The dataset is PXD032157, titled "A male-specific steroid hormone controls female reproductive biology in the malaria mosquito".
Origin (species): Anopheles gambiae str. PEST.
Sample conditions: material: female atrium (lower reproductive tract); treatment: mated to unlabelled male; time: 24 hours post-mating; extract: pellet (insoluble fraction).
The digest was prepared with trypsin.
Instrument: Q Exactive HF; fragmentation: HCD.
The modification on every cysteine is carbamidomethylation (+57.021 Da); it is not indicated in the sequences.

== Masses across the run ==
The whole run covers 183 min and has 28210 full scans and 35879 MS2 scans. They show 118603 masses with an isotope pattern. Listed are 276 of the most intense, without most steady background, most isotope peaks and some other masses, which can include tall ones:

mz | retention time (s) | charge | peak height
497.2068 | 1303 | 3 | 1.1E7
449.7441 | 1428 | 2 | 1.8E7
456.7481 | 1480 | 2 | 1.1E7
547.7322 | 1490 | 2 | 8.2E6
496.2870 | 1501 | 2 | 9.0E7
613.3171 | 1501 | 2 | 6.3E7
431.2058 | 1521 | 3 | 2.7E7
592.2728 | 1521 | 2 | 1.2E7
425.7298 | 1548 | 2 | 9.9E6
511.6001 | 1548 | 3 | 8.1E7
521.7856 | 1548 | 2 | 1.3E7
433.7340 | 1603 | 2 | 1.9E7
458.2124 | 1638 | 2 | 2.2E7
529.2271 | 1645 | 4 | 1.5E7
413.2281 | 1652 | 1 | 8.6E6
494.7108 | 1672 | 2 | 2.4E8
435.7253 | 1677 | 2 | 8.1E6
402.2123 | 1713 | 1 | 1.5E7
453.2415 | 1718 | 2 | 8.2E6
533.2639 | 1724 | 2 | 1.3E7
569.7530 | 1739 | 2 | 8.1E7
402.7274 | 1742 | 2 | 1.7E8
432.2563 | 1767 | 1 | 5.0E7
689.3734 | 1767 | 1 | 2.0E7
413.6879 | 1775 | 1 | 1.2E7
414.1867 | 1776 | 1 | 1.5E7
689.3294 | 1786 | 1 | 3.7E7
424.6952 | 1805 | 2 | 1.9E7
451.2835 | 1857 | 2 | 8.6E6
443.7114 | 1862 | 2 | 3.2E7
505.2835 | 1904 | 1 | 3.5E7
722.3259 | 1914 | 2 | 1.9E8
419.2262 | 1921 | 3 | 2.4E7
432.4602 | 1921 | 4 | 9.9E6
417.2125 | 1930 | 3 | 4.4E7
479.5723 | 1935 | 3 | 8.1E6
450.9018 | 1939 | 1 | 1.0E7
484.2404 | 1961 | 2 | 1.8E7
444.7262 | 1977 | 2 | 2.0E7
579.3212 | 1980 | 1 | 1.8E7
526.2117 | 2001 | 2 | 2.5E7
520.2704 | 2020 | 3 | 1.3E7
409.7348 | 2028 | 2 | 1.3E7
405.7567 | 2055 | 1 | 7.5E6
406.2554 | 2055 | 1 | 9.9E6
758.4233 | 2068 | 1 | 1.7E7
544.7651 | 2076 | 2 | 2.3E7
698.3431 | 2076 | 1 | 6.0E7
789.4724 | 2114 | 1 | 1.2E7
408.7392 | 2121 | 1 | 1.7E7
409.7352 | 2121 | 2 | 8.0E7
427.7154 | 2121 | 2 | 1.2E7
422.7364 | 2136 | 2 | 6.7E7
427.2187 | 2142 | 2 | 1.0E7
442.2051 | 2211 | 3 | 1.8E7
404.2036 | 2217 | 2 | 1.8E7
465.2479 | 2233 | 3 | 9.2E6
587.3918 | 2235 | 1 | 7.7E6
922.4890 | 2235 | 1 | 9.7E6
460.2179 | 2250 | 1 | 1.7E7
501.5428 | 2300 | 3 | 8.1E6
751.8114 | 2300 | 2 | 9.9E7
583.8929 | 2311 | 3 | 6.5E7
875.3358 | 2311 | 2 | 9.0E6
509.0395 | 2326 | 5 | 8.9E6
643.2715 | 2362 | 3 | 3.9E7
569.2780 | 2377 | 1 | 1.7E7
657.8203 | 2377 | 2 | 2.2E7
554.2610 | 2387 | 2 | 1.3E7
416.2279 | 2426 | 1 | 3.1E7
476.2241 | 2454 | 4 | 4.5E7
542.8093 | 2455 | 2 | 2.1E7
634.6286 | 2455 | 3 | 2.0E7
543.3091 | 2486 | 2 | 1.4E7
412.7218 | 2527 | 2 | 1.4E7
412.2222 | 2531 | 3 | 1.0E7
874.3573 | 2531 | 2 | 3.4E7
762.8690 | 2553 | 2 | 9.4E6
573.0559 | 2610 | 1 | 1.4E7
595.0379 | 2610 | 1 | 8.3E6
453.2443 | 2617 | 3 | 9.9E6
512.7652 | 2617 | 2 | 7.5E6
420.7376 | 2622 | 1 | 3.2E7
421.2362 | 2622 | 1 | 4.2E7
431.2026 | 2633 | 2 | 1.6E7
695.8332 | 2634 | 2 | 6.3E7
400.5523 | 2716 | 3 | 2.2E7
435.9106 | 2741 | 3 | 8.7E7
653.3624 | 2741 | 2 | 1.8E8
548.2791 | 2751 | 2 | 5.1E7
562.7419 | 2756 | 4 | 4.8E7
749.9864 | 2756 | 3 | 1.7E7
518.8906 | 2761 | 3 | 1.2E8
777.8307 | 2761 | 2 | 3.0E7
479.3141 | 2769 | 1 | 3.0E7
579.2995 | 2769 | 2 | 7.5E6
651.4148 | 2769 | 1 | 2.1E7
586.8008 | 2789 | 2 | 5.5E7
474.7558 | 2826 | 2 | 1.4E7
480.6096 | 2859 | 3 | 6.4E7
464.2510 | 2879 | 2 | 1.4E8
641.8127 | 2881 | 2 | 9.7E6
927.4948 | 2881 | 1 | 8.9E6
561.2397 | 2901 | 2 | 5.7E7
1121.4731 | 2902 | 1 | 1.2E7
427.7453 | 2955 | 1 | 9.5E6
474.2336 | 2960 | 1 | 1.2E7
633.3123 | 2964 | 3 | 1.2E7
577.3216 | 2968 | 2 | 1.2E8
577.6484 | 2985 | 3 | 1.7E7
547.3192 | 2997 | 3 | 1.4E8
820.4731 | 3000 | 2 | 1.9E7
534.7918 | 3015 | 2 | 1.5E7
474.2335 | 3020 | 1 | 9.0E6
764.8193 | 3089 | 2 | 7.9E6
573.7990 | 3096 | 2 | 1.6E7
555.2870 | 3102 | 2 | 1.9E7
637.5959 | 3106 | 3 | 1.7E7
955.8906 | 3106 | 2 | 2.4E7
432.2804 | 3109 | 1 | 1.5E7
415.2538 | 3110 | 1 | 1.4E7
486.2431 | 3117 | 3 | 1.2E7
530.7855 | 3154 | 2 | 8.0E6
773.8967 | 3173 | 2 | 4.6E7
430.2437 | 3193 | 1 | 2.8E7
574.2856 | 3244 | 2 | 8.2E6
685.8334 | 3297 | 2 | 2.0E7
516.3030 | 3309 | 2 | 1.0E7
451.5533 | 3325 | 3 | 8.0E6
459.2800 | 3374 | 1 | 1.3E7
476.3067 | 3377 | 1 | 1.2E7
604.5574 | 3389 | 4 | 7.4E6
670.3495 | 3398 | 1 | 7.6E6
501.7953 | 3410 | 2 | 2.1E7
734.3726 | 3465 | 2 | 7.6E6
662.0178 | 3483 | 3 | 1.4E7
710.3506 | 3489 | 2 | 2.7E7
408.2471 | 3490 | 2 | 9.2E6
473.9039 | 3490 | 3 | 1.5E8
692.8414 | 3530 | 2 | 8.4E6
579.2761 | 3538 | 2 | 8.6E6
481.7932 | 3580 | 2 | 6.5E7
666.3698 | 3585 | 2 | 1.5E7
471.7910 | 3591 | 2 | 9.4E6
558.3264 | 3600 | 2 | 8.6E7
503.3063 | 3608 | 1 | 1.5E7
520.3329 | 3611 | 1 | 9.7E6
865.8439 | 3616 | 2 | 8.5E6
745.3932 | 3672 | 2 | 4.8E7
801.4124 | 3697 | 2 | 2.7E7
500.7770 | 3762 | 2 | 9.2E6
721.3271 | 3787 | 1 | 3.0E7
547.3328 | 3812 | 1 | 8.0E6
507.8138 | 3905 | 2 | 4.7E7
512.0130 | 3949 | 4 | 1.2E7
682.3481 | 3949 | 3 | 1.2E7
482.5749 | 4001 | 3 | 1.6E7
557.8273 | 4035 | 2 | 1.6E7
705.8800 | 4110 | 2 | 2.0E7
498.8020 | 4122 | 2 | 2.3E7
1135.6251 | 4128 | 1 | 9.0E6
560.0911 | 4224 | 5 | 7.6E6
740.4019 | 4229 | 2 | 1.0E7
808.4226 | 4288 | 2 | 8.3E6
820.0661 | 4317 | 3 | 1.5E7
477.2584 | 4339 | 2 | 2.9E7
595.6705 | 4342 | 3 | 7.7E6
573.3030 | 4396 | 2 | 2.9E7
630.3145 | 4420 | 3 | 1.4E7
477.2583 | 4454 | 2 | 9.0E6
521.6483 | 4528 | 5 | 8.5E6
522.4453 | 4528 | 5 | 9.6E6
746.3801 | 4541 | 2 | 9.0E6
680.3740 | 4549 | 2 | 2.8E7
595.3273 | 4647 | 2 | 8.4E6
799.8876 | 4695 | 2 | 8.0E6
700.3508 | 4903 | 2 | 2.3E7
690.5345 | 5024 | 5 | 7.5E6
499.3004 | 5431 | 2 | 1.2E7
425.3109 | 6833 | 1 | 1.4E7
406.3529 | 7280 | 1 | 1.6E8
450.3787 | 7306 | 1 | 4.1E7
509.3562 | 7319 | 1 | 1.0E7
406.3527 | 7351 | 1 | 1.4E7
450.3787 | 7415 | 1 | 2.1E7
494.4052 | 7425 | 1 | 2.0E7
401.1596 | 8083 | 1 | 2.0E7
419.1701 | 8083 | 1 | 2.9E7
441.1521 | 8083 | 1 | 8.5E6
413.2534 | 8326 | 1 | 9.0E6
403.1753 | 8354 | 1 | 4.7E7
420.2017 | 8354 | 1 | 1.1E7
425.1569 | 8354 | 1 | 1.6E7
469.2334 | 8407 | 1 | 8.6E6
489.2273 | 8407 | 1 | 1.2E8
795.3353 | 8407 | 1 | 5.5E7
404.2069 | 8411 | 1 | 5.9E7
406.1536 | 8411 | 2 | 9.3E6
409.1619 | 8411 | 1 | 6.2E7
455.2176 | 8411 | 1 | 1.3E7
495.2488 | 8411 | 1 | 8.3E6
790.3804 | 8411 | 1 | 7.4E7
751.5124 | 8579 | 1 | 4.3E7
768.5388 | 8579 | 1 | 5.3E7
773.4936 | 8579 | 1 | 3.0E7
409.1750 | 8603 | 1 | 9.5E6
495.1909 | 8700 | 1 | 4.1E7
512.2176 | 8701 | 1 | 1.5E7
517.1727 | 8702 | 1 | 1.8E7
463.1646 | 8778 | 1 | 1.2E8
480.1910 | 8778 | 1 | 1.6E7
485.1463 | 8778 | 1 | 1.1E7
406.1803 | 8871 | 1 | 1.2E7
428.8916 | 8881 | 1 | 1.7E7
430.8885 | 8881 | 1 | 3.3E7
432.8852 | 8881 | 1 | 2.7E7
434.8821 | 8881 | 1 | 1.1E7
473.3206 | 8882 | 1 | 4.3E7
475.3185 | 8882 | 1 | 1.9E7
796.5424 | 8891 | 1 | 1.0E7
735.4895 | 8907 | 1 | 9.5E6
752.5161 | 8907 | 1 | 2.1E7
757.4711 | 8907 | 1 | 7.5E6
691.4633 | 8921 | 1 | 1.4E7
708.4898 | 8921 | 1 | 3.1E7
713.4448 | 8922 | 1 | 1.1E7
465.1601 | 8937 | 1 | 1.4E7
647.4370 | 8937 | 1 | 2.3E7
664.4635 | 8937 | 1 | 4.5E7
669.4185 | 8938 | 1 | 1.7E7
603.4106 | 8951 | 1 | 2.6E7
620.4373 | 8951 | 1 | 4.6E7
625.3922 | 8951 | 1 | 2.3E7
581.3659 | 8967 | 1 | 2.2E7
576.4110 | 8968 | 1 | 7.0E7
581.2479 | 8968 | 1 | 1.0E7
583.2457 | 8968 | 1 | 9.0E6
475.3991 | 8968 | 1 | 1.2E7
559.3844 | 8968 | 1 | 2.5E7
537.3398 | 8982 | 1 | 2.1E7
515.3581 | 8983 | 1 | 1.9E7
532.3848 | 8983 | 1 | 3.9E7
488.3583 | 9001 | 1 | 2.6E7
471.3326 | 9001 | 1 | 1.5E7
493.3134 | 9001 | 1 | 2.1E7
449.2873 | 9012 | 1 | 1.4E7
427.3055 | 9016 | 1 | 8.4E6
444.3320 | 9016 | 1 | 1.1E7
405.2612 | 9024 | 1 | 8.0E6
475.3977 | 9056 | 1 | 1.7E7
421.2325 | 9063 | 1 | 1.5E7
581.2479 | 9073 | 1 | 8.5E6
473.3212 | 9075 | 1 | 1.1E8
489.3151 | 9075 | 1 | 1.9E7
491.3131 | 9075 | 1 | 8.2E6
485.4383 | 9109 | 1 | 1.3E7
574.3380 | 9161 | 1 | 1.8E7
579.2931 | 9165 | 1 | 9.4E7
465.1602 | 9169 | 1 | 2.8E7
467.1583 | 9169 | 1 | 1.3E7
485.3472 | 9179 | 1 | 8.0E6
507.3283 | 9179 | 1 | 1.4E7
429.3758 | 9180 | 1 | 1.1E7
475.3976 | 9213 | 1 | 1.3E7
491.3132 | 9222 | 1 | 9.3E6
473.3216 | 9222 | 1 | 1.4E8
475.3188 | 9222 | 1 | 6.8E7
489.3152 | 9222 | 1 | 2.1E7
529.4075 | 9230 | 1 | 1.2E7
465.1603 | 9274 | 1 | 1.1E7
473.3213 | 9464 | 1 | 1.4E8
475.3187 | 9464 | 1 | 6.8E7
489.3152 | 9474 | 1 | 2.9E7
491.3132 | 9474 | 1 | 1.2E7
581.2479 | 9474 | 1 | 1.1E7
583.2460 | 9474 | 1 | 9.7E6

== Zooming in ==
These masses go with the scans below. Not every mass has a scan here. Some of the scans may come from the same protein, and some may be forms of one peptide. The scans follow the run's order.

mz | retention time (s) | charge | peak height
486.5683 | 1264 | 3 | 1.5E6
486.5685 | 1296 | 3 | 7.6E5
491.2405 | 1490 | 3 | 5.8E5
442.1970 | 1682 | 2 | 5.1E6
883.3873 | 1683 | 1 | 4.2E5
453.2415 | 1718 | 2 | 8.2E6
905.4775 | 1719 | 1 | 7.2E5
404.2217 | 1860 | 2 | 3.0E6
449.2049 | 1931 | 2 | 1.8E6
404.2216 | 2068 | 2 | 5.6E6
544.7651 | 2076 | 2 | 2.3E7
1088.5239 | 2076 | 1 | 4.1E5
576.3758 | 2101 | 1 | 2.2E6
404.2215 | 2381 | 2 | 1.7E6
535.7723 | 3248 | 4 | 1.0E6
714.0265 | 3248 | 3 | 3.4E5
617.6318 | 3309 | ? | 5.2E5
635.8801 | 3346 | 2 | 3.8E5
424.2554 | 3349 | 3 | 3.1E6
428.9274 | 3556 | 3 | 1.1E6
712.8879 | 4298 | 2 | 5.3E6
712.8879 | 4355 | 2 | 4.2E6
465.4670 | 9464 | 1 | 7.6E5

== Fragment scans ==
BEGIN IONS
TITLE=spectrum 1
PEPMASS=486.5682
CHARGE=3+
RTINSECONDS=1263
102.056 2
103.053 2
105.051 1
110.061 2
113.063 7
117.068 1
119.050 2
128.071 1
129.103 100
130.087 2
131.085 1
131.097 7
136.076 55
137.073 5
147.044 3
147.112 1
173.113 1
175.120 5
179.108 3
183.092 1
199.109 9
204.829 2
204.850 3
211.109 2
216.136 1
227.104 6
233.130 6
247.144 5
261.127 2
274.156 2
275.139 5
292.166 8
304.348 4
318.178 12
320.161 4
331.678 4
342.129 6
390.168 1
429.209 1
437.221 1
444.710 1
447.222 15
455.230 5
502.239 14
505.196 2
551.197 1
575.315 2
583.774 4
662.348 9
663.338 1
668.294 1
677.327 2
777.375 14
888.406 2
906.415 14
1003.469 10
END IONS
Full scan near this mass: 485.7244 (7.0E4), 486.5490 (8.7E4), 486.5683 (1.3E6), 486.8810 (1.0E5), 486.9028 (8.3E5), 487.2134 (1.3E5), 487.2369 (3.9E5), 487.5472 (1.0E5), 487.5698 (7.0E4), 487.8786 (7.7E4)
Leading candidate: YKYPEDSKEE[Methyl]R
Conf.: highly likely, 85%
Runners-up: none found
Source protein: Transglutaminase (AGAP009099, D2K8K8)
Peaks accounted for: y1 at 175.120; y2 at 318.178; y3 at 447.222; y4 at 575.315; y5 at 662.348; y5^2 at 331.678; y6 at 777.375; y7 at 906.415; y8 at 1003.469; y8^2 at 502.239; y9^2 at 583.774; b2 at 292.166; b3 at 455.230; y3-18 at 429.209; y7-18 at 888.406; y7-18^2 at 444.710; b2-18 at 274.156; b2-17 at 275.139; b3-18 at 437.221; b6-17^2 at 390.168; int(PE-28) at 199.109; int(SK) at 216.136; int(PE) at 227.104; int(PED) at 342.129; int(YPED) at 505.196; Imm-E at 102.056; Imm-Y at 136.076

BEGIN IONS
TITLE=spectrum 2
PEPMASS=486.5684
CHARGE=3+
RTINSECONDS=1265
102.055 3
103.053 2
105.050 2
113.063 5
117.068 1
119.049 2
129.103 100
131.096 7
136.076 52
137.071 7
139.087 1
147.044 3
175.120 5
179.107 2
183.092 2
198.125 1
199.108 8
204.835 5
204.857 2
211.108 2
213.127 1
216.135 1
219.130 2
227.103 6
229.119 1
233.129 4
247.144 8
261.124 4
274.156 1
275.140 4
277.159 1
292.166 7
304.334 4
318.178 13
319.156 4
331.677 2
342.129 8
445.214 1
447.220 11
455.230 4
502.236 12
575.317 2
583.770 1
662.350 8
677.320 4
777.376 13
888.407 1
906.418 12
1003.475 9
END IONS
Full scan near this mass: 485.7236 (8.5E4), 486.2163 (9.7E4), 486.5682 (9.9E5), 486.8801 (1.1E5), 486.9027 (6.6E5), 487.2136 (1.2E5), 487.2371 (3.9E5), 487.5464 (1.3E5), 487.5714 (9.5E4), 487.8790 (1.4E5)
Same precursor as scan 1 and at about the same time. Recurring here: scan 1's y4, y5, y5^2, y6, y7, y8, y8^2 and y9^2.
Leading candidate: YKYPEDSKEE[Methyl]R
Conf.: highly likely, 85%
Runners-up: none found
Source protein: Transglutaminase (AGAP009099, D2K8K8)
Peaks accounted for: y1 at 175.120; y2 at 318.178; y3 at 447.220; y4 at 575.317; y5 at 662.350; y5^2 at 331.677; y6 at 777.376; y7 at 906.418; y8 at 1003.475; y8^2 at 502.236; y9^2 at 583.770; b2 at 292.166; b3 at 455.230; y7-18 at 888.407; b2-18 at 274.156; b2-17 at 275.140; int(SK-18) at 198.125; int(PE-28) at 199.108; int(SK) at 216.135; int(PE) at 227.103; int(YP-28) at 233.129; int(YP) at 261.124; int(PED) at 342.129; Imm-E at 102.055; Imm-Y at 136.076

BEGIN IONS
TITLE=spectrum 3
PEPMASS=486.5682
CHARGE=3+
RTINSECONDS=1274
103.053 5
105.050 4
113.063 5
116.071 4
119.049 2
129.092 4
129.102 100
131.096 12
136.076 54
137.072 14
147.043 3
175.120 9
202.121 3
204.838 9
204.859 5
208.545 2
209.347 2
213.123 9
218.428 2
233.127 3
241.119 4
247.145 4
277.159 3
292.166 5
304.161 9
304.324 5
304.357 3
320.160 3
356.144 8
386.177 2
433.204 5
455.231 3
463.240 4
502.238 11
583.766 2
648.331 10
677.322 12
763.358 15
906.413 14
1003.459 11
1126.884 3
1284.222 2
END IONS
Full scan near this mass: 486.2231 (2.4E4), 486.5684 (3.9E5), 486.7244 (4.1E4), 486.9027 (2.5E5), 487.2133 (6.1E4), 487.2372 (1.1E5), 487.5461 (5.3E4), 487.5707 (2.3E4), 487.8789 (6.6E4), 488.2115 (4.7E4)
Same precursor as scan 1 and at about the same time. A modification may sit on another residue here, which would move the fragments between the two sites. Shared peaks include scan 1's b2, b3, y1, y7, y8, y8^2 and y9^2.
Leading candidate: YKYPE[Methyl]DSKEER
Conf.: highly likely, 90%
Runners-up: none found
Source protein: Transglutaminase (AGAP009099, D2K8K8)
Peaks accounted for: y1 at 175.120; y2 at 304.161; y3 at 433.204; y5 at 648.331; y6 at 763.358; y7 at 906.413; y8 at 1003.459; y8^2 at 502.238; y9^2 at 583.766; b2 at 292.166; b3 at 455.231; b5-18 at 677.322; int(PE[Methyl]-28) at 213.123; int(PE[Methyl]) at 241.119; int(PE[Methyl]D) at 356.144; Imm-Y at 136.076

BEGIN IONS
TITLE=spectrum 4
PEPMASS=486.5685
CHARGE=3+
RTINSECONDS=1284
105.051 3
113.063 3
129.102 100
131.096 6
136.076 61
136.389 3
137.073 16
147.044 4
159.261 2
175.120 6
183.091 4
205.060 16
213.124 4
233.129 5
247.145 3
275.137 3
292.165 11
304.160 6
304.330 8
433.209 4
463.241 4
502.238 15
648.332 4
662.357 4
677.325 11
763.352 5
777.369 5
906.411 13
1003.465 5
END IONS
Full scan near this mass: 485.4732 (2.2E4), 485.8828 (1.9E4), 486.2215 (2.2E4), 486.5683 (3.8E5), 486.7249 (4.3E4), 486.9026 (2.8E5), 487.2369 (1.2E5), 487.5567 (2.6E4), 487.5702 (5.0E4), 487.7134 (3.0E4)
Leading candidate: no peptide assigned

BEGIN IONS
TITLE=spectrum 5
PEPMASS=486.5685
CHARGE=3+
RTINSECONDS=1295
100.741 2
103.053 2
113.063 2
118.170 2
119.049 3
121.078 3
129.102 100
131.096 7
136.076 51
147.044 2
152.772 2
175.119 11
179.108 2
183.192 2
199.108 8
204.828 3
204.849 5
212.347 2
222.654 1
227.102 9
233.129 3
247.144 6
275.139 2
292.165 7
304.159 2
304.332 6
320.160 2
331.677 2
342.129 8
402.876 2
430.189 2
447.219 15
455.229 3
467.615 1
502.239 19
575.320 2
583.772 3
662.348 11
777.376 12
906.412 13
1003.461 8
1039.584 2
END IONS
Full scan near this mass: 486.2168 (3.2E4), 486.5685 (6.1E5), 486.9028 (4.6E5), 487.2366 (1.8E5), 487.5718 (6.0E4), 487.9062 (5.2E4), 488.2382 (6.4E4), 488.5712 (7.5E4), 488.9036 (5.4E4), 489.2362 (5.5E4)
Same precursor as scan 2. A modification may sit on another residue here, which would move the fragments between the two sites. Recurring here: that scan's y4, y5, y5^2, y6, y7, y8, y8^2 and y9^2.
Leading candidate: YKYPEDSKE[Methyl]ER
Conf.: more likely than not, 80%
Runners-up: YKYPEDSKEE[Methyl]R (less likely, 5%)
Source protein: Transglutaminase (AGAP009099, D2K8K8)
Fragments explained for the leading candidate: y1 at 175.119; y2 at 304.159; y3 at 447.219; y4 at 575.320; y5 at 662.348; y5^2 at 331.677; y6 at 777.376; y7 at 906.412; y8 at 1003.461; y8^2 at 502.239; y9^2 at 583.772; b2 at 292.165; b3 at 455.229; y3-17 at 430.189; b2-17 at 275.139; int(PE-28) at 199.108; int(PE) at 227.102; int(PED) at 342.129; Imm-Y at 136.076

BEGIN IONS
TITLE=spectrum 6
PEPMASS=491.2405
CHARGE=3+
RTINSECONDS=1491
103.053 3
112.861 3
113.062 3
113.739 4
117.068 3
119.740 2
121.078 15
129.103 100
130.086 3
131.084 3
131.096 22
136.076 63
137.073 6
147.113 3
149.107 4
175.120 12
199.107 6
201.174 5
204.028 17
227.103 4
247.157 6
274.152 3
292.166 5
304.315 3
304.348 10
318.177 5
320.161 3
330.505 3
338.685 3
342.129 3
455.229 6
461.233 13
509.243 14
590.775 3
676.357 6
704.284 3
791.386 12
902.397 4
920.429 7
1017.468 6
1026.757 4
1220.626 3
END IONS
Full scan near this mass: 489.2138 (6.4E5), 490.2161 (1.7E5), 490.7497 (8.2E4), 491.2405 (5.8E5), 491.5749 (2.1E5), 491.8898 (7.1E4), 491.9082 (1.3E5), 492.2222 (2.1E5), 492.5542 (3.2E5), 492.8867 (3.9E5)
Against scan 2, the neutral mass is about 14.02 Da heavier. Recurring here: scan 2's b2, b3, y1 and y2. Shifted by that mass, divided by the ion's charge: that scan's y3 to 461.233, y5 to 676.357, y5^2 to 338.685, y6 to 791.386, y7 to 920.429.
Leading candidate: YKYPEDSKE[Methyl]E[Methyl]R
Conf.: highly likely, 90%
Runners-up: none found
Source protein: Transglutaminase (AGAP009099, D2K8K8)
Peaks accounted for: y1 at 175.120; y2 at 318.177; y3 at 461.233; y5 at 676.357; y5^2 at 338.685; y6 at 791.386; y7 at 920.429; y8 at 1017.468; y8^2 at 509.243; y9^2 at 590.775; b2 at 292.166; b3 at 455.229; b2-18 at 274.152; int(PED) at 342.129; Imm-Y at 136.076

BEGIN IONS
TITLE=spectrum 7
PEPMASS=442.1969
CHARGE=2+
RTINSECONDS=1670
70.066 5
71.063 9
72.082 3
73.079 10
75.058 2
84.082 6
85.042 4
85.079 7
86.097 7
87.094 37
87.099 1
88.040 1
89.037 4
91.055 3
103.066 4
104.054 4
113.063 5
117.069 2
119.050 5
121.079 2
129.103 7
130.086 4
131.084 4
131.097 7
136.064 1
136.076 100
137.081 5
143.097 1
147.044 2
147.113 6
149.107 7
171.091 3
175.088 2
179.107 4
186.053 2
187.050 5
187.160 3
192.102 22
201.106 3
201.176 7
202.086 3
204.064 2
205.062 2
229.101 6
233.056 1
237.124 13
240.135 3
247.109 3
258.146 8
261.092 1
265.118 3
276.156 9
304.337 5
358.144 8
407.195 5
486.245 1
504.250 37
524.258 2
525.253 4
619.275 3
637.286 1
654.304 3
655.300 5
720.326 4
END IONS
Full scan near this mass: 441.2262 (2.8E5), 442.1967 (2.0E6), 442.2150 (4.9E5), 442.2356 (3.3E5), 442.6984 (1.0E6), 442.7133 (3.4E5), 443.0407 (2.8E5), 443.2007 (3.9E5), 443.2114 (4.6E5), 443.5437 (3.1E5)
Leading candidate: YTDPMEK
Conf.: almost certain, 99%
Runners-up: none found
Source protein: Transglutaminase (AGAP009099, D2K8K8)
Peaks accounted for: y1 at 147.113; y2 at 276.156; y3 at 407.195; y4 at 504.250; y5 at 619.275; y6 at 720.326; b2 at 265.118; y1-18 at 129.103; y1-17 at 130.086; y2-18 at 258.146; y4-18 at 486.245; b2-18 at 247.109; a2 at 237.124; int(PM-28) at 201.106; int(PM) at 229.101; int(ME) at 261.092; int(PME) at 358.144; Imm-P at 70.066; Imm-K-17 at 84.082; Imm-D at 88.040; Imm-M at 104.054; Imm-Y at 136.076; Imm-Y 13C at 137.081

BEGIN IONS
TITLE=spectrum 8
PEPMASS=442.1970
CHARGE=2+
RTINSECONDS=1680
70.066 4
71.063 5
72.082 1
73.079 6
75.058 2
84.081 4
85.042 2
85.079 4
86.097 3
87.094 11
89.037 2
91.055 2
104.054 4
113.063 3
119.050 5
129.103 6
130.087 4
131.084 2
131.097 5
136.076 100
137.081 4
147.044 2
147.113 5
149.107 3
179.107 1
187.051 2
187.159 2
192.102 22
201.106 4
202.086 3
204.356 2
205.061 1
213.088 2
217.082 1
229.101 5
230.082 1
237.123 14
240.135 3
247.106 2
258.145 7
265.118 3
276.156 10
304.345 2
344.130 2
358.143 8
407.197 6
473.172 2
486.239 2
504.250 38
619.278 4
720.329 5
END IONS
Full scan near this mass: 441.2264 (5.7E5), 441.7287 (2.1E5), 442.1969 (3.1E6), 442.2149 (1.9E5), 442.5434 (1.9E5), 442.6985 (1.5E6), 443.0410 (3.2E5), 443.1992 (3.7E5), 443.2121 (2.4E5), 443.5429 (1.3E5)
The same precursor as scan 7 and at about the same time. The peaks in common include scan 7's b2, y1, y2, y3, y4, y5 and y6.
Leading candidate: YTDPMEK
Conf.: almost certain, 99%
Runners-up: none found
Source protein: Transglutaminase (AGAP009099, D2K8K8)
Peaks accounted for: y1 at 147.113; y2 at 276.156; y3 at 407.197; y4 at 504.250; y5 at 619.278; y6 at 720.329; b2 at 265.118; y1-18 at 129.103; y1-17 at 130.087; y2-18 at 258.145; y4-18 at 486.239; b2-18 at 247.106; a2 at 237.123; int(PM-28) at 201.106; int(DP) at 213.088; int(TD) at 217.082; int(PM) at 229.101; int(DPM) at 344.130; int(PME) at 358.143; int(DPME) at 473.172; Imm-P at 70.066; Imm-K-17 at 84.081; Imm-M at 104.054; Imm-Y at 136.076; Imm-Y 13C at 137.081

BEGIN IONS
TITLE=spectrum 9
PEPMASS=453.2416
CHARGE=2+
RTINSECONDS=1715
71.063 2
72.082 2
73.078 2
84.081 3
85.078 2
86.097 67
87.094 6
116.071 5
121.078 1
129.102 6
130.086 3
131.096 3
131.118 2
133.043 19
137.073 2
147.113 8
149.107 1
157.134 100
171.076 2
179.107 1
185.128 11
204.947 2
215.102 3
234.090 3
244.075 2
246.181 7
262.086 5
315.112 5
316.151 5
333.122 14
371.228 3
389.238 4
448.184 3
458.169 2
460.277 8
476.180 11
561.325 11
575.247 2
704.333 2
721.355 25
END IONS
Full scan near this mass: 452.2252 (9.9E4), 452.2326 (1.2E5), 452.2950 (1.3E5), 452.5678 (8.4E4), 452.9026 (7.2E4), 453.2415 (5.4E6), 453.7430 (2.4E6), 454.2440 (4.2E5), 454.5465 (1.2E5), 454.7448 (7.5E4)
Leading candidate: AICTAE[Methyl]VK
Conf.: highly likely, 90%
Runners-up: none found
Source protein: Transglutaminase (AGAP009099, D2K8K8)
Peaks accounted for: y1 at 147.113; y2 at 246.181; y3 at 389.238; y4 at 460.277; y5 at 561.325; y6 at 721.355; b2 at 185.128; y1-18 at 129.102; y1-17 at 130.086; y3-18 at 371.228; y6-17 at 704.333; a2 at 157.134; int(AE[Methyl]) at 215.102; int(CT-28) at 234.090; int(CT-18) at 244.075; int(CT) at 262.086; int(CTA-18) at 315.112; int(TAE[Methyl]) at 316.151; int(CTA) at 333.122; int(CTAE[Methyl]) at 476.180; Imm-V at 72.082; Imm-K-17 at 84.081; Imm-L/I at 86.097; Imm-C(cam) at 133.043

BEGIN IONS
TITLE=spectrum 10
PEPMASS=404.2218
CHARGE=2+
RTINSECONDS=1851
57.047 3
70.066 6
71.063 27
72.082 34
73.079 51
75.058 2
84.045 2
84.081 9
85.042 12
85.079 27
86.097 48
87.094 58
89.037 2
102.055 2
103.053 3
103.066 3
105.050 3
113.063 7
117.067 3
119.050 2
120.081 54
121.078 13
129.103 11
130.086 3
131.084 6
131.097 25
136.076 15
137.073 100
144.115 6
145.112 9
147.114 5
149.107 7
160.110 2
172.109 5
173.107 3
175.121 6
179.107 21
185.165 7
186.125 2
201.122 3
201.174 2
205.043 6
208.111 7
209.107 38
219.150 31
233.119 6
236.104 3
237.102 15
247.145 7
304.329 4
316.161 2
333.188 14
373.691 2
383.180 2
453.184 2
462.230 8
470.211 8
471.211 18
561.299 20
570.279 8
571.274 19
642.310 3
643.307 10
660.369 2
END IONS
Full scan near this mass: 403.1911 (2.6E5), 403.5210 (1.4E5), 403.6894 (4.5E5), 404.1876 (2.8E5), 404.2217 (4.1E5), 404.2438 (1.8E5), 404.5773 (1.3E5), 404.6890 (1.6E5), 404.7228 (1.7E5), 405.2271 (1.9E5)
Leading candidate: FVVEGSR[Methyl]
Conf.: more likely than not, 65%
Runners-up: none found
Source protein: Transglutaminase (AGAP009099, D2K8K8), if the peptide is right
Peaks accounted for: y3 at 333.188; y4 at 462.230; y5 at 561.299; y6 at 660.369; b2 at 247.145; y1-17 at 172.109; y3-17 at 316.161; a2 at 219.150; Imm-V at 72.082; Imm-E-18 at 84.045; Imm-E at 102.055; Imm-F at 120.081

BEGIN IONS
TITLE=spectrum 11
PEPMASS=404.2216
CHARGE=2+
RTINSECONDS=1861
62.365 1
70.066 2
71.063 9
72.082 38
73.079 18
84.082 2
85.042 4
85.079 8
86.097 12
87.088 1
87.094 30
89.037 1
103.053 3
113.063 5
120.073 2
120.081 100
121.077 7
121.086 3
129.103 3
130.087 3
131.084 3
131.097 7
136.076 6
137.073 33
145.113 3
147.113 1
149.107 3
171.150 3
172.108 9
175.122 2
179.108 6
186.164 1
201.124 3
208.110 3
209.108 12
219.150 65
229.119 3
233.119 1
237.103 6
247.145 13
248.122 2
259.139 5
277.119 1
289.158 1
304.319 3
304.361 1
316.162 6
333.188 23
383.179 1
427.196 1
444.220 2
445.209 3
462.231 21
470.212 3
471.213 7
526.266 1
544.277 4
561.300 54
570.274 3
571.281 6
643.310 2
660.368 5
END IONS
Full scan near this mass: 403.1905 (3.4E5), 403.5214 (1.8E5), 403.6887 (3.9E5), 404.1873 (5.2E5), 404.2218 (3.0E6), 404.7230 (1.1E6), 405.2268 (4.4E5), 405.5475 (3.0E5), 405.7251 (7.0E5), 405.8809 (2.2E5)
Leading candidate: FVVEGSR[Methyl]
Conf.: highly likely, 90%
Runners-up: none found
Source protein: Transglutaminase (AGAP009099, D2K8K8)
Peaks accounted for: y3 at 333.188; y4 at 462.231; y5 at 561.300; y6 at 660.368; b2 at 247.145; y1-17 at 172.108; y2-17 at 259.139; y3-17 at 316.162; y4-18 at 444.220; y4-17 at 445.209; y5-17 at 544.277; a2 at 219.150; int(VE-28) at 201.124; int(VE) at 229.119; Imm-V at 72.082; Imm-F at 120.081; Imm-F 13C at 121.086

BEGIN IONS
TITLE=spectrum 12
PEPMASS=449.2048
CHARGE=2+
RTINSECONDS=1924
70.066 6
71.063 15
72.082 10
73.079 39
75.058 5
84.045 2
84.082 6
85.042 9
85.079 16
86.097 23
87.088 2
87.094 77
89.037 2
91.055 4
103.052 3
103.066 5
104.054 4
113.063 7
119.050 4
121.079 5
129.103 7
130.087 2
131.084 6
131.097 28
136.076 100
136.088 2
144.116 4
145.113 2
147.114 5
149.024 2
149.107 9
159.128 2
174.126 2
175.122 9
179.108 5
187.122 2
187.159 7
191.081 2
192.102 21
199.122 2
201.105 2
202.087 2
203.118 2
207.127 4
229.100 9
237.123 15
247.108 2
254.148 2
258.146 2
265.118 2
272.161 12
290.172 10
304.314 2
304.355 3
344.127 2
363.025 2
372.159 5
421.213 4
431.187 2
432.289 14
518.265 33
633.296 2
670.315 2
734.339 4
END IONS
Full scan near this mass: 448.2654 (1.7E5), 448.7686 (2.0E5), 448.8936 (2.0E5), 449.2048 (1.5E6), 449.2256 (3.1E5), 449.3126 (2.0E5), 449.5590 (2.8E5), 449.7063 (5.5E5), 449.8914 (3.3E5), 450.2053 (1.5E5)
Relative to scan 8, this peptide measures about 14.02 Da heavier. Shared peaks include scan 8's b2 and y1. Moved by the same mass: that scan's y2 to 290.172, y3 to 421.213, y4 to 518.265, y5 to 633.296, y6 to 734.339.
Leading candidate: YTDPME[Methyl]K
Conf.: highly likely, 90%
Runners-up: none found
Source protein: Transglutaminase (AGAP009099, D2K8K8)
Peaks accounted for: y1 at 147.114; y2 at 290.172; y3 at 421.213; y4 at 518.265; y5 at 633.296; y6 at 734.339; b2 at 265.118; y1-18 at 129.103; y1-17 at 130.087; y2-18 at 272.161; b2-18 at 247.108; a2 at 237.123; int(DPM) at 344.127; int(PME[Methyl]) at 372.159; Imm-P at 70.066; Imm-K-17 at 84.082; Imm-M at 104.054; Imm-Y at 136.076

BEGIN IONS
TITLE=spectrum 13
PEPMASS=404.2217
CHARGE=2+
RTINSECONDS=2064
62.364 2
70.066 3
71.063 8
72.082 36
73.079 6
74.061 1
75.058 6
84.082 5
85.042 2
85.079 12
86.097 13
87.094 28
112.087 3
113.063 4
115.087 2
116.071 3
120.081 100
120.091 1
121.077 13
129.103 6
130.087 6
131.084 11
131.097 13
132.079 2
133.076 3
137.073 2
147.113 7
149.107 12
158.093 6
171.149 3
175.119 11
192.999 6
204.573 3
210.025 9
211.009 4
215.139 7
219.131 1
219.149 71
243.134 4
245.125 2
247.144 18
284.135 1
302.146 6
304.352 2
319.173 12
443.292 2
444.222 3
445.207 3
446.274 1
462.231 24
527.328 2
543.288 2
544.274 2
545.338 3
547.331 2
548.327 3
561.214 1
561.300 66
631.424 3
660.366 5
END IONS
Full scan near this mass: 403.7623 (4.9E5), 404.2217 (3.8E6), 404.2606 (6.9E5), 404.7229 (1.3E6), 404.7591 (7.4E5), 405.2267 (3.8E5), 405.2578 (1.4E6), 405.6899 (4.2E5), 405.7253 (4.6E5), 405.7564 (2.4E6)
The same precursor as scan 11, but 3 min later. A modification may sit on another residue here, which would move the fragments between the two sites. The peaks in common include scan 11's b2, y4, y5 and y6.
Leading candidate: FVVE[Methyl]GSR
Conf.: highly likely, 90%
Runners-up: none found
Source protein: Transglutaminase (AGAP009099, D2K8K8)
Peaks accounted for: y1 at 175.119; y3 at 319.173; y4 at 462.231; y5 at 561.300; y6 at 660.366; b2 at 247.144; y1-17 at 158.093; y2-17 at 245.125; y3-17 at 302.146; y4-18 at 444.222; y4-17 at 445.207; y5-18 at 543.288; y5-17 at 544.274; a2 at 219.149; int(VE[Methyl]-28) at 215.139; int(VE[Methyl]) at 243.134; Imm-V at 72.082; Imm-R-17 at 112.087; Imm-F at 120.081

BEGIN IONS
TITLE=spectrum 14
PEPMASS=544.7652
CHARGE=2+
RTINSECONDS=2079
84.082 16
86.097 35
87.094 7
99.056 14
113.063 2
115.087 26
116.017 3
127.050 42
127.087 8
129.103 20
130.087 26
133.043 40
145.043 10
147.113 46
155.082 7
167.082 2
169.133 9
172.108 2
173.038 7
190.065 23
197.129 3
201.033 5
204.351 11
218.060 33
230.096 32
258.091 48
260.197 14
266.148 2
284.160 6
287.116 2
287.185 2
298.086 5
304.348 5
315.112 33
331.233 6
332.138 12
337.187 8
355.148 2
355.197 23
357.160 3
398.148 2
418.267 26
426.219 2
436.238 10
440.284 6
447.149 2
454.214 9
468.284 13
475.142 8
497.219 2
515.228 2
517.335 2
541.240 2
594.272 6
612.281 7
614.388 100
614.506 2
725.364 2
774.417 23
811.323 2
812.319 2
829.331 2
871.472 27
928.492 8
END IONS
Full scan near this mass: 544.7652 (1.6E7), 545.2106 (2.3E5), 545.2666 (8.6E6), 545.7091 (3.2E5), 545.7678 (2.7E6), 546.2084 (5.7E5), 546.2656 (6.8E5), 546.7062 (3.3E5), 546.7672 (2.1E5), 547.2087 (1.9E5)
Leading candidate: CGPCPVSAIK
Conf.: almost certain, 99%
Runners-up: none found
Source protein: Transglutaminase (AGAP009099, D2K8K8)
Peaks accounted for: y1 at 147.113; y2 at 260.197; y3 at 331.233; y4 at 418.267; y5 at 517.335; y6 at 614.388; y7 at 774.417; y8 at 871.472; y8^2 at 436.238; y9 at 928.492; b2 at 218.060; b3 at 315.112; b4 at 475.142; b8 at 829.331; y1-18 at 129.103; y1-17 at 130.087; b8-18 at 811.323; a1 at 133.043; a2 at 190.065; a3 at 287.116; a4 at 447.149; int(GP-28) at 127.087; int(GP) at 155.082; int(PV-28) at 169.133; int(PV) at 197.129; int(PC-28) at 230.096; int(PC) at 258.091; int(PVS-18) at 266.148; int(PVS) at 284.160; int(PVSA) at 355.197; int(CPV) at 357.160; int(PCPV) at 454.214; int(PVSAI) at 468.284; int(PCPVS) at 541.240; int(PCPVSA) at 612.281; Imm-K-17 at 84.082; Imm-L/I at 86.097

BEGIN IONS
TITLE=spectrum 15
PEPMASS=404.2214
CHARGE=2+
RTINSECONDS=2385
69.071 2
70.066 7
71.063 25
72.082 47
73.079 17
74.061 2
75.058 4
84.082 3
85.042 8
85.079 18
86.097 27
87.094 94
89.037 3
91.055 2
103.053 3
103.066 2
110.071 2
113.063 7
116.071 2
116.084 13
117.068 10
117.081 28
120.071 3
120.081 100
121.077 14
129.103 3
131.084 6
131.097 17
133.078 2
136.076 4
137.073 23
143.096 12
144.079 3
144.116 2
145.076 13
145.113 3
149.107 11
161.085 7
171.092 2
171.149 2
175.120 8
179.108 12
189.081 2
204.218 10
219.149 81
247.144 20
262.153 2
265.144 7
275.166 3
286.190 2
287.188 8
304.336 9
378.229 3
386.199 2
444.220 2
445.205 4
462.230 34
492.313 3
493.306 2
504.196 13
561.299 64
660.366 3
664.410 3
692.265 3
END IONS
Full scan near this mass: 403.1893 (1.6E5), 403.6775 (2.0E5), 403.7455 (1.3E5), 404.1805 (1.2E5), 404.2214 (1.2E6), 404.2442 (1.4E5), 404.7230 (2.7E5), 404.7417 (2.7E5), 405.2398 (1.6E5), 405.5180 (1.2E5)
Same precursor as scan 11, but 9 min later. A modification may sit on another residue here, which would move the fragments between the two sites. The peaks in common include that scan's b2, y4, y5 and y6.
Leading candidate: FVVE[Methyl]GSR
Conf.: highly likely, 85%
Runners-up: none found
Source protein: Transglutaminase (AGAP009099, D2K8K8)
Peaks accounted for: y1 at 175.120; y2 at 262.153; y4 at 462.230; y5 at 561.299; y6 at 660.366; b2 at 247.144; y4-18 at 444.220; y4-17 at 445.205; a2 at 219.149; Imm-V at 72.082; Imm-F at 120.081

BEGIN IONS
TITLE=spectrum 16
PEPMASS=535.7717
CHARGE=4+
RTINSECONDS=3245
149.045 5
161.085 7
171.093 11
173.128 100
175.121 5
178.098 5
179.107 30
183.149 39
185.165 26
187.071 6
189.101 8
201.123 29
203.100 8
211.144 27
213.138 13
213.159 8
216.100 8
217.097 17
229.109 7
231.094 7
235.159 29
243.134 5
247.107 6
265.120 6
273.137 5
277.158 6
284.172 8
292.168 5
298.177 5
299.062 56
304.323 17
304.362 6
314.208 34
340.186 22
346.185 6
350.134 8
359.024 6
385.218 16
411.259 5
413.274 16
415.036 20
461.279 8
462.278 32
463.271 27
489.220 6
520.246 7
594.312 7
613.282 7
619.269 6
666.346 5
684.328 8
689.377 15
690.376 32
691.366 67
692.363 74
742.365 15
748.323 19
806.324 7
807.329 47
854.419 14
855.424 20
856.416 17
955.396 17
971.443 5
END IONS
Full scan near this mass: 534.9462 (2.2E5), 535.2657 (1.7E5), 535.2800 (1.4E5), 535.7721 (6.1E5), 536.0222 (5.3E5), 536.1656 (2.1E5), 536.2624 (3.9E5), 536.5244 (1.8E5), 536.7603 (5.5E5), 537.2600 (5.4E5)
Leading candidate: SIIVPLEYGEYKTM[Oxidation]DTHK
Conf.: highly likely, 90%
Runners-up: none found
Source protein: Transglutaminase (AGAP009099, D2K8K8)
Peaks accounted for: y2 at 284.172; y3 at 385.218; y6 at 748.323; y8^2 at 520.246; y10^2 at 613.282; b2 at 201.123; b3 at 314.208; b4 at 413.274; y6-64 at 684.328; a2 at 173.128; int(PLE) at 340.186; int(EYG) at 350.134

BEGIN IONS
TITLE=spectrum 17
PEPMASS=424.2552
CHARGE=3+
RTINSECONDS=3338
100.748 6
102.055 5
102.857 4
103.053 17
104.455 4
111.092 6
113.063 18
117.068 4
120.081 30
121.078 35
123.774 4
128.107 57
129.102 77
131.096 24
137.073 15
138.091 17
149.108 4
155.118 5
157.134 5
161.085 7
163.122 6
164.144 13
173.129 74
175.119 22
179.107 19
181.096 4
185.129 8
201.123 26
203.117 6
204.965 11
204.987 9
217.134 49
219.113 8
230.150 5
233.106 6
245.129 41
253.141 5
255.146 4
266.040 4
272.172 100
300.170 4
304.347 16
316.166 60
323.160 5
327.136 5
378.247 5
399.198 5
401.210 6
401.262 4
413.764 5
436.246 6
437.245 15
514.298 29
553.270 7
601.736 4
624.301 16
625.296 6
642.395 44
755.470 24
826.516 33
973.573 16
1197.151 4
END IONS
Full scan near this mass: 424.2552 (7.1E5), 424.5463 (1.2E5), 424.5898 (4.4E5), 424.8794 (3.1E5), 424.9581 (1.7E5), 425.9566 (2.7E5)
Leading candidate: VTPFAIKLEPR
Conf.: almost certain, 99%
Runners-up: none found
Source protein: Transglutaminase (AGAP009099, D2K8K8)
Peaks accounted for: y1 at 175.119; y2 at 272.172; y3 at 401.210; y4 at 514.298; y5 at 642.395; y6 at 755.470; y6^2 at 378.247; y7 at 826.516; y7^2 at 413.764; y8 at 973.573; b2 at 201.123; y2-17 at 255.146; a2 at 173.129; int(PFA) at 316.166; Imm-E at 102.055; Imm-F at 120.081

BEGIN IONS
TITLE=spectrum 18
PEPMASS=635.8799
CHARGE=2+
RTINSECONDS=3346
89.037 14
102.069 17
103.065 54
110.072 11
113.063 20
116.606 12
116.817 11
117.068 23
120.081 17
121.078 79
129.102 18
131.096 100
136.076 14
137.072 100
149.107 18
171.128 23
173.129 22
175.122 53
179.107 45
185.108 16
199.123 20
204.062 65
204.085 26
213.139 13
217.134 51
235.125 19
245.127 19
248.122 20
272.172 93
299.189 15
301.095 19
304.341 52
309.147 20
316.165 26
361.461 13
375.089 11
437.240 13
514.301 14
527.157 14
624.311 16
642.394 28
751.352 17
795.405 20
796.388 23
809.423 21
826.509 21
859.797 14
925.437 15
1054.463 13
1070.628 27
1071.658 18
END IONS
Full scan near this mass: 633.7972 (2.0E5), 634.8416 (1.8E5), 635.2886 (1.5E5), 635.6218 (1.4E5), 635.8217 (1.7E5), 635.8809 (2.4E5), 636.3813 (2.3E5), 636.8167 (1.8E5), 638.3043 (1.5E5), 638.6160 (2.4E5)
The same neutral mass as scan 17, at another charge and at about the same time. Recurring here: that scan's y1, y2, y4, y5 and y7.
Leading candidate: VTPFAIKLEPR
Conf.: almost certain, 99%
Runners-up: none found
Source protein: Transglutaminase (AGAP009099, D2K8K8)
Peaks accounted for: y1 at 175.122; y2 at 272.172; y4 at 514.301; y5 at 642.394; y7 at 826.509; y9 at 1070.628; a2 at 173.129; Imm-F at 120.081

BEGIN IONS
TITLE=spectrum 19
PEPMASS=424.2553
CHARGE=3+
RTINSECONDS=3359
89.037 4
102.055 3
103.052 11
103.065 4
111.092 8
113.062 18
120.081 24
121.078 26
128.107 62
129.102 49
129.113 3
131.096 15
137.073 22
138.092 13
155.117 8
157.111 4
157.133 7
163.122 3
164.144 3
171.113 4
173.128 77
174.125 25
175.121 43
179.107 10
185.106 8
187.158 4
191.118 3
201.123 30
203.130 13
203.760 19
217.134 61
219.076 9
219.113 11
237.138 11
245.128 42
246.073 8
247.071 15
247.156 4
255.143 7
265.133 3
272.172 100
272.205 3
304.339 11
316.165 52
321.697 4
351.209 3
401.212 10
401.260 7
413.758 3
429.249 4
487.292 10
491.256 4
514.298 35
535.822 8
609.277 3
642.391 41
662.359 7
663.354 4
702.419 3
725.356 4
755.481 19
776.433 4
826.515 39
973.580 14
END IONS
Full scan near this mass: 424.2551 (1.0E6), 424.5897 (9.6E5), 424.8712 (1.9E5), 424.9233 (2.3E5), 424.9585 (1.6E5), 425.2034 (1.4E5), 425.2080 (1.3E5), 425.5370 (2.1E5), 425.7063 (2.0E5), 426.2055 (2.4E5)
The same precursor as scan 17 and at about the same time. Shared peaks include scan 17's y2, y3, y4, y5, y6, y7, y7^2 and y8.
Leading candidate: VTPFAIKLEPR
Conf.: almost certain, 99%
Runners-up: none found
Source protein: Transglutaminase (AGAP009099, D2K8K8)
Peaks accounted for: y1 at 175.121; y2 at 272.172; y3 at 401.212; y4 at 514.298; y5 at 642.391; y5^2 at 321.697; y6 at 755.481; y7 at 826.515; y7^2 at 413.758; y8 at 973.580; y8^2 at 487.292; y9^2 at 535.822; b2 at 201.123; y2-17 at 255.143; a2 at 173.128; int(FA-28) at 191.118; int(PF-28) at 217.134; int(FA) at 219.113; int(PF) at 245.128; int(PFA) at 316.165; int(PFAI) at 429.249; Imm-E at 102.055; Imm-F at 120.081; Imm-R at 129.113

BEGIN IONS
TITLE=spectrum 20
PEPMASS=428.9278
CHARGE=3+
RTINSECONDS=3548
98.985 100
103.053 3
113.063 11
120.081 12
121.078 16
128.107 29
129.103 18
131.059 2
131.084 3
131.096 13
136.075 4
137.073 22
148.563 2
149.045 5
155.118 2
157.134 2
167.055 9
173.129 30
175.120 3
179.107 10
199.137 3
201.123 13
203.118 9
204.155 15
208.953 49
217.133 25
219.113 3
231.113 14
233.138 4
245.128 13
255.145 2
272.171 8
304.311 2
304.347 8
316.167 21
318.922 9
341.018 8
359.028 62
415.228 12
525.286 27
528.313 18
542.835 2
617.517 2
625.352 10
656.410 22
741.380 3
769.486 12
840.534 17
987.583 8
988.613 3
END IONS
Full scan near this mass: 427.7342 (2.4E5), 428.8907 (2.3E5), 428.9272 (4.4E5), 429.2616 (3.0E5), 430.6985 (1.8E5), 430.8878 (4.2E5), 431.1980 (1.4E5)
Relative to scan 18, the neutral mass is about 14.02 Da heavier. The peaks in common include that scan's y1 and y2. Shifted by that mass: scan 18's y4 to 528.313, y5 to 656.410, y7 to 840.534.
Leading candidate: VTPFAIKLE[Methyl]PR
Conf.: highly likely, 90%
Runners-up: none found
Source protein: Transglutaminase (AGAP009099, D2K8K8)
Peaks accounted for: y1 at 175.120; y2 at 272.171; y3 at 415.228; y4 at 528.313; y5 at 656.410; y6 at 769.486; y7 at 840.534; y8 at 987.583; y9^2 at 542.835; b2 at 201.123; y2-17 at 255.145; a2 at 173.129; int(PFA) at 316.167; Imm-F at 120.081

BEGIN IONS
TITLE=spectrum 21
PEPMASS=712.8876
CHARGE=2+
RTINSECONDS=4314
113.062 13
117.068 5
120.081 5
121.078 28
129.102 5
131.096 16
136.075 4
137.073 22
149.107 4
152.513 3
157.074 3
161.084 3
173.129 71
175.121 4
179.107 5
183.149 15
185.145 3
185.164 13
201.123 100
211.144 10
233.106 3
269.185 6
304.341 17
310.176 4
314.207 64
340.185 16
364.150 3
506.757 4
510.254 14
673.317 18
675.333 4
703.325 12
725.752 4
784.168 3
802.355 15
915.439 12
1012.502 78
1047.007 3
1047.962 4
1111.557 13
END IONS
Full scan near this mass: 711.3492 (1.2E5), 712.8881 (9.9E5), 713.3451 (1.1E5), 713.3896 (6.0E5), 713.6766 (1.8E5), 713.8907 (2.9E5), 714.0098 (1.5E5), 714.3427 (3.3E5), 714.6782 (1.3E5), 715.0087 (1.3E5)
Leading candidate: SIIVPLEYGE[Methyl]YK
Conf.: highly likely, 90%
Runners-up: none found
Source protein: Transglutaminase (AGAP009099, D2K8K8)
Peaks accounted for: y2 at 310.176; y4 at 510.254; y5 at 673.317; y6 at 802.355; y7 at 915.439; y8 at 1012.502; y8^2 at 506.757; y9 at 1111.557; b2 at 201.123; b3 at 314.207; y1-18 at 129.102; a2 at 173.129; int(PL-28) at 183.149; int(PL) at 211.144; int(PLE) at 340.185; int(YGE[Methyl]) at 364.150; int(PLEYGE[Methyl]) at 703.325; Imm-Y at 136.075

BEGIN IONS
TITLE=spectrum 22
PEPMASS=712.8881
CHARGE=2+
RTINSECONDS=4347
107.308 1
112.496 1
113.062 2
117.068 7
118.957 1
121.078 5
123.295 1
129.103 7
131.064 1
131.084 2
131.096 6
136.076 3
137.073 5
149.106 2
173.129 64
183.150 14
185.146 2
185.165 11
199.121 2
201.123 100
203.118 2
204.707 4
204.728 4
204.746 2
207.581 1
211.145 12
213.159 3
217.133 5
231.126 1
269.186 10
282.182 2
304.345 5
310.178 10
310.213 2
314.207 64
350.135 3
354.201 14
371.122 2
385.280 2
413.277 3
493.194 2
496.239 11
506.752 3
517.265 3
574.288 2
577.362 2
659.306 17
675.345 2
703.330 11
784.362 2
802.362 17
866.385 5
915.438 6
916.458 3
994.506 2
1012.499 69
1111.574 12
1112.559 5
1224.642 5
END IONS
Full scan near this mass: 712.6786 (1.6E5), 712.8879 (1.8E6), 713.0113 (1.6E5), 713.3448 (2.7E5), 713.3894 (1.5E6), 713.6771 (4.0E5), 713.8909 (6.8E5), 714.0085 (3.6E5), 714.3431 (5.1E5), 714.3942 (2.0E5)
Same precursor as scan 21. A modification may sit on another residue here, which would move the fragments between the two sites. The peaks in common include scan 21's b2, b3, y2, y6, y7, y8, y8^2 and y9.
Leading candidate: SIIVPLE[Methyl]YGEYK
Conf.: highly likely, 90%
Runners-up: none found
Source protein: Transglutaminase (AGAP009099, D2K8K8)
Peaks accounted for: y2 at 310.178; y4 at 496.239; y5 at 659.306; y6 at 802.362; y7 at 915.438; y8 at 1012.499; y8^2 at 506.752; y9 at 1111.574; y10 at 1224.642; b2 at 201.123; b3 at 314.207; b4 at 413.277; y1-18 at 129.103; y6-18 at 784.362; a2 at 173.129; a4 at 385.280; int(PL-28) at 183.150; int(IV-28) at 185.165; int(PL) at 211.145; int(IV) at 213.159; int(IVP) at 310.213; int(YGE) at 350.135; int(PLE[Methyl]) at 354.201; int(E[Methyl]YGE) at 493.194; int(PLE[Methyl]Y) at 517.265; int(PLE[Methyl]YG) at 574.288; int(PLE[Methyl]YGE) at 703.330; Imm-Y at 136.076

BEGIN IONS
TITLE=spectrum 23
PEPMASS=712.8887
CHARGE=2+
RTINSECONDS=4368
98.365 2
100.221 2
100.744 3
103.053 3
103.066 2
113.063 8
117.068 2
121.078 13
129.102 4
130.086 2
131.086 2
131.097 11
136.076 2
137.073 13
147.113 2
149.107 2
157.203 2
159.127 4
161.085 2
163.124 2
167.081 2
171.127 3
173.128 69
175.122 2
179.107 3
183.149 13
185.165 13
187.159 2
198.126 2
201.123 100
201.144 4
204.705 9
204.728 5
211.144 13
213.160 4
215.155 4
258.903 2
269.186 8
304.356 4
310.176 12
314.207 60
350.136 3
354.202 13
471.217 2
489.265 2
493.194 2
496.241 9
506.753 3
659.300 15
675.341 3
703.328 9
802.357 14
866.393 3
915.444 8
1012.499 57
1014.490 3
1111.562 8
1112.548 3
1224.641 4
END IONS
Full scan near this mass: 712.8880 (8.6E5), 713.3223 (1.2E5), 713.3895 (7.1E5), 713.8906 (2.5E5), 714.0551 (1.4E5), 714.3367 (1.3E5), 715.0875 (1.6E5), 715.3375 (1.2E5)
Same precursor as scan 22 and at about the same time. The peaks in common include scan 22's y4, y5, y6, y7, y8, y8^2, y9 and y10.
Leading candidate: SIIVPLE[Methyl]YGEYK
Conf.: highly likely, 90%
Runners-up: none found
Source protein: Transglutaminase (AGAP009099, D2K8K8)
Peaks accounted for: y1 at 147.113; y2 at 310.176; y4 at 496.241; y5 at 659.300; y6 at 802.357; y7 at 915.444; y8 at 1012.499; y8^2 at 506.753; y9 at 1111.562; y10 at 1224.641; b2 at 201.123; b3 at 314.207; y1-18 at 129.102; y1-17 at 130.086; a2 at 173.128; int(PL-28) at 183.149; int(IV-28) at 185.165; int(PL) at 211.144; int(IV) at 213.160; int(YGE) at 350.136; int(PLE[Methyl]) at 354.202; int(E[Methyl]YGE) at 493.194; int(PLE[Methyl]YGE) at 703.328; Imm-Y at 136.076

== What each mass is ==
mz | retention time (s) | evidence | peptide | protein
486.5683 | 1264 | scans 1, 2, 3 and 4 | YKYPE[Methyl]DSKEER | Transglutaminase (D2K8K8)
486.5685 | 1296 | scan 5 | YKYPEDSKE[Methyl]ER (site uncertain) | Transglutaminase (D2K8K8)
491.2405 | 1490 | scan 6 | YKYPEDSKE[Methyl]E[Methyl]R | Transglutaminase (D2K8K8)
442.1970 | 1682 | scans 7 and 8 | YTDPMEK | Transglutaminase (D2K8K8)
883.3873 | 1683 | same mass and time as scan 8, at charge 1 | YTDPMEK | Transglutaminase (D2K8K8)
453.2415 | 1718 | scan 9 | AICTAE[Methyl]VK | Transglutaminase (D2K8K8)
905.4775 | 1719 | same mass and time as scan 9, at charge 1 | AICTAE[Methyl]VK | Transglutaminase (D2K8K8)
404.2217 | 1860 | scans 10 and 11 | FVVEGSR[Methyl] | Transglutaminase (D2K8K8)
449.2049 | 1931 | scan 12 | YTDPME[Methyl]K | Transglutaminase (D2K8K8)
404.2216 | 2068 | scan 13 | FVVE[Methyl]GSR | Transglutaminase (D2K8K8)
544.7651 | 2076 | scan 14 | CGPCPVSAIK | Transglutaminase (D2K8K8)
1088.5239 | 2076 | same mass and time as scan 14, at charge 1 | CGPCPVSAIK | Transglutaminase (D2K8K8)
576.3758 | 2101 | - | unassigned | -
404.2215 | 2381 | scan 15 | FVVE[Methyl]GSR | Transglutaminase (D2K8K8)
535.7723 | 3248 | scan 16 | SIIVPLEYGEYKTM[Oxidation]DTHK | Transglutaminase (D2K8K8)
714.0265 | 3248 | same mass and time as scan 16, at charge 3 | SIIVPLEYGEYKTM[Oxidation]DTHK | Transglutaminase (D2K8K8)
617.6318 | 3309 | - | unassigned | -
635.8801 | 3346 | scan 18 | VTPFAIKLEPR | Transglutaminase (D2K8K8)
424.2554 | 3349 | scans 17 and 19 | VTPFAIKLEPR | Transglutaminase (D2K8K8)
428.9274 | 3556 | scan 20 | VTPFAIKLE[Methyl]PR | Transglutaminase (D2K8K8)
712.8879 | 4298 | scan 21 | SIIVPLEYGE[Methyl]YK | Transglutaminase (D2K8K8)
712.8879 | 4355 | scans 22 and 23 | SIIVPLE[Methyl]YGEYK | Transglutaminase (D2K8K8)
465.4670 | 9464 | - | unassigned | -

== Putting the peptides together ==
- Scans 1, 2, 3, 5, 6, 7, 8, 9, 11, 12, 13, 14, 15, 16, 17, 18, 19, 20, 21, 22 and 23: 8 peptides of Transglutaminase (AGAP009099, D2K8K8). These scans cover residues 418-427, 491-501, 593-603, 607-624, 629-636 and 687-700 of its 748 residues. Scan 10 may belong here too.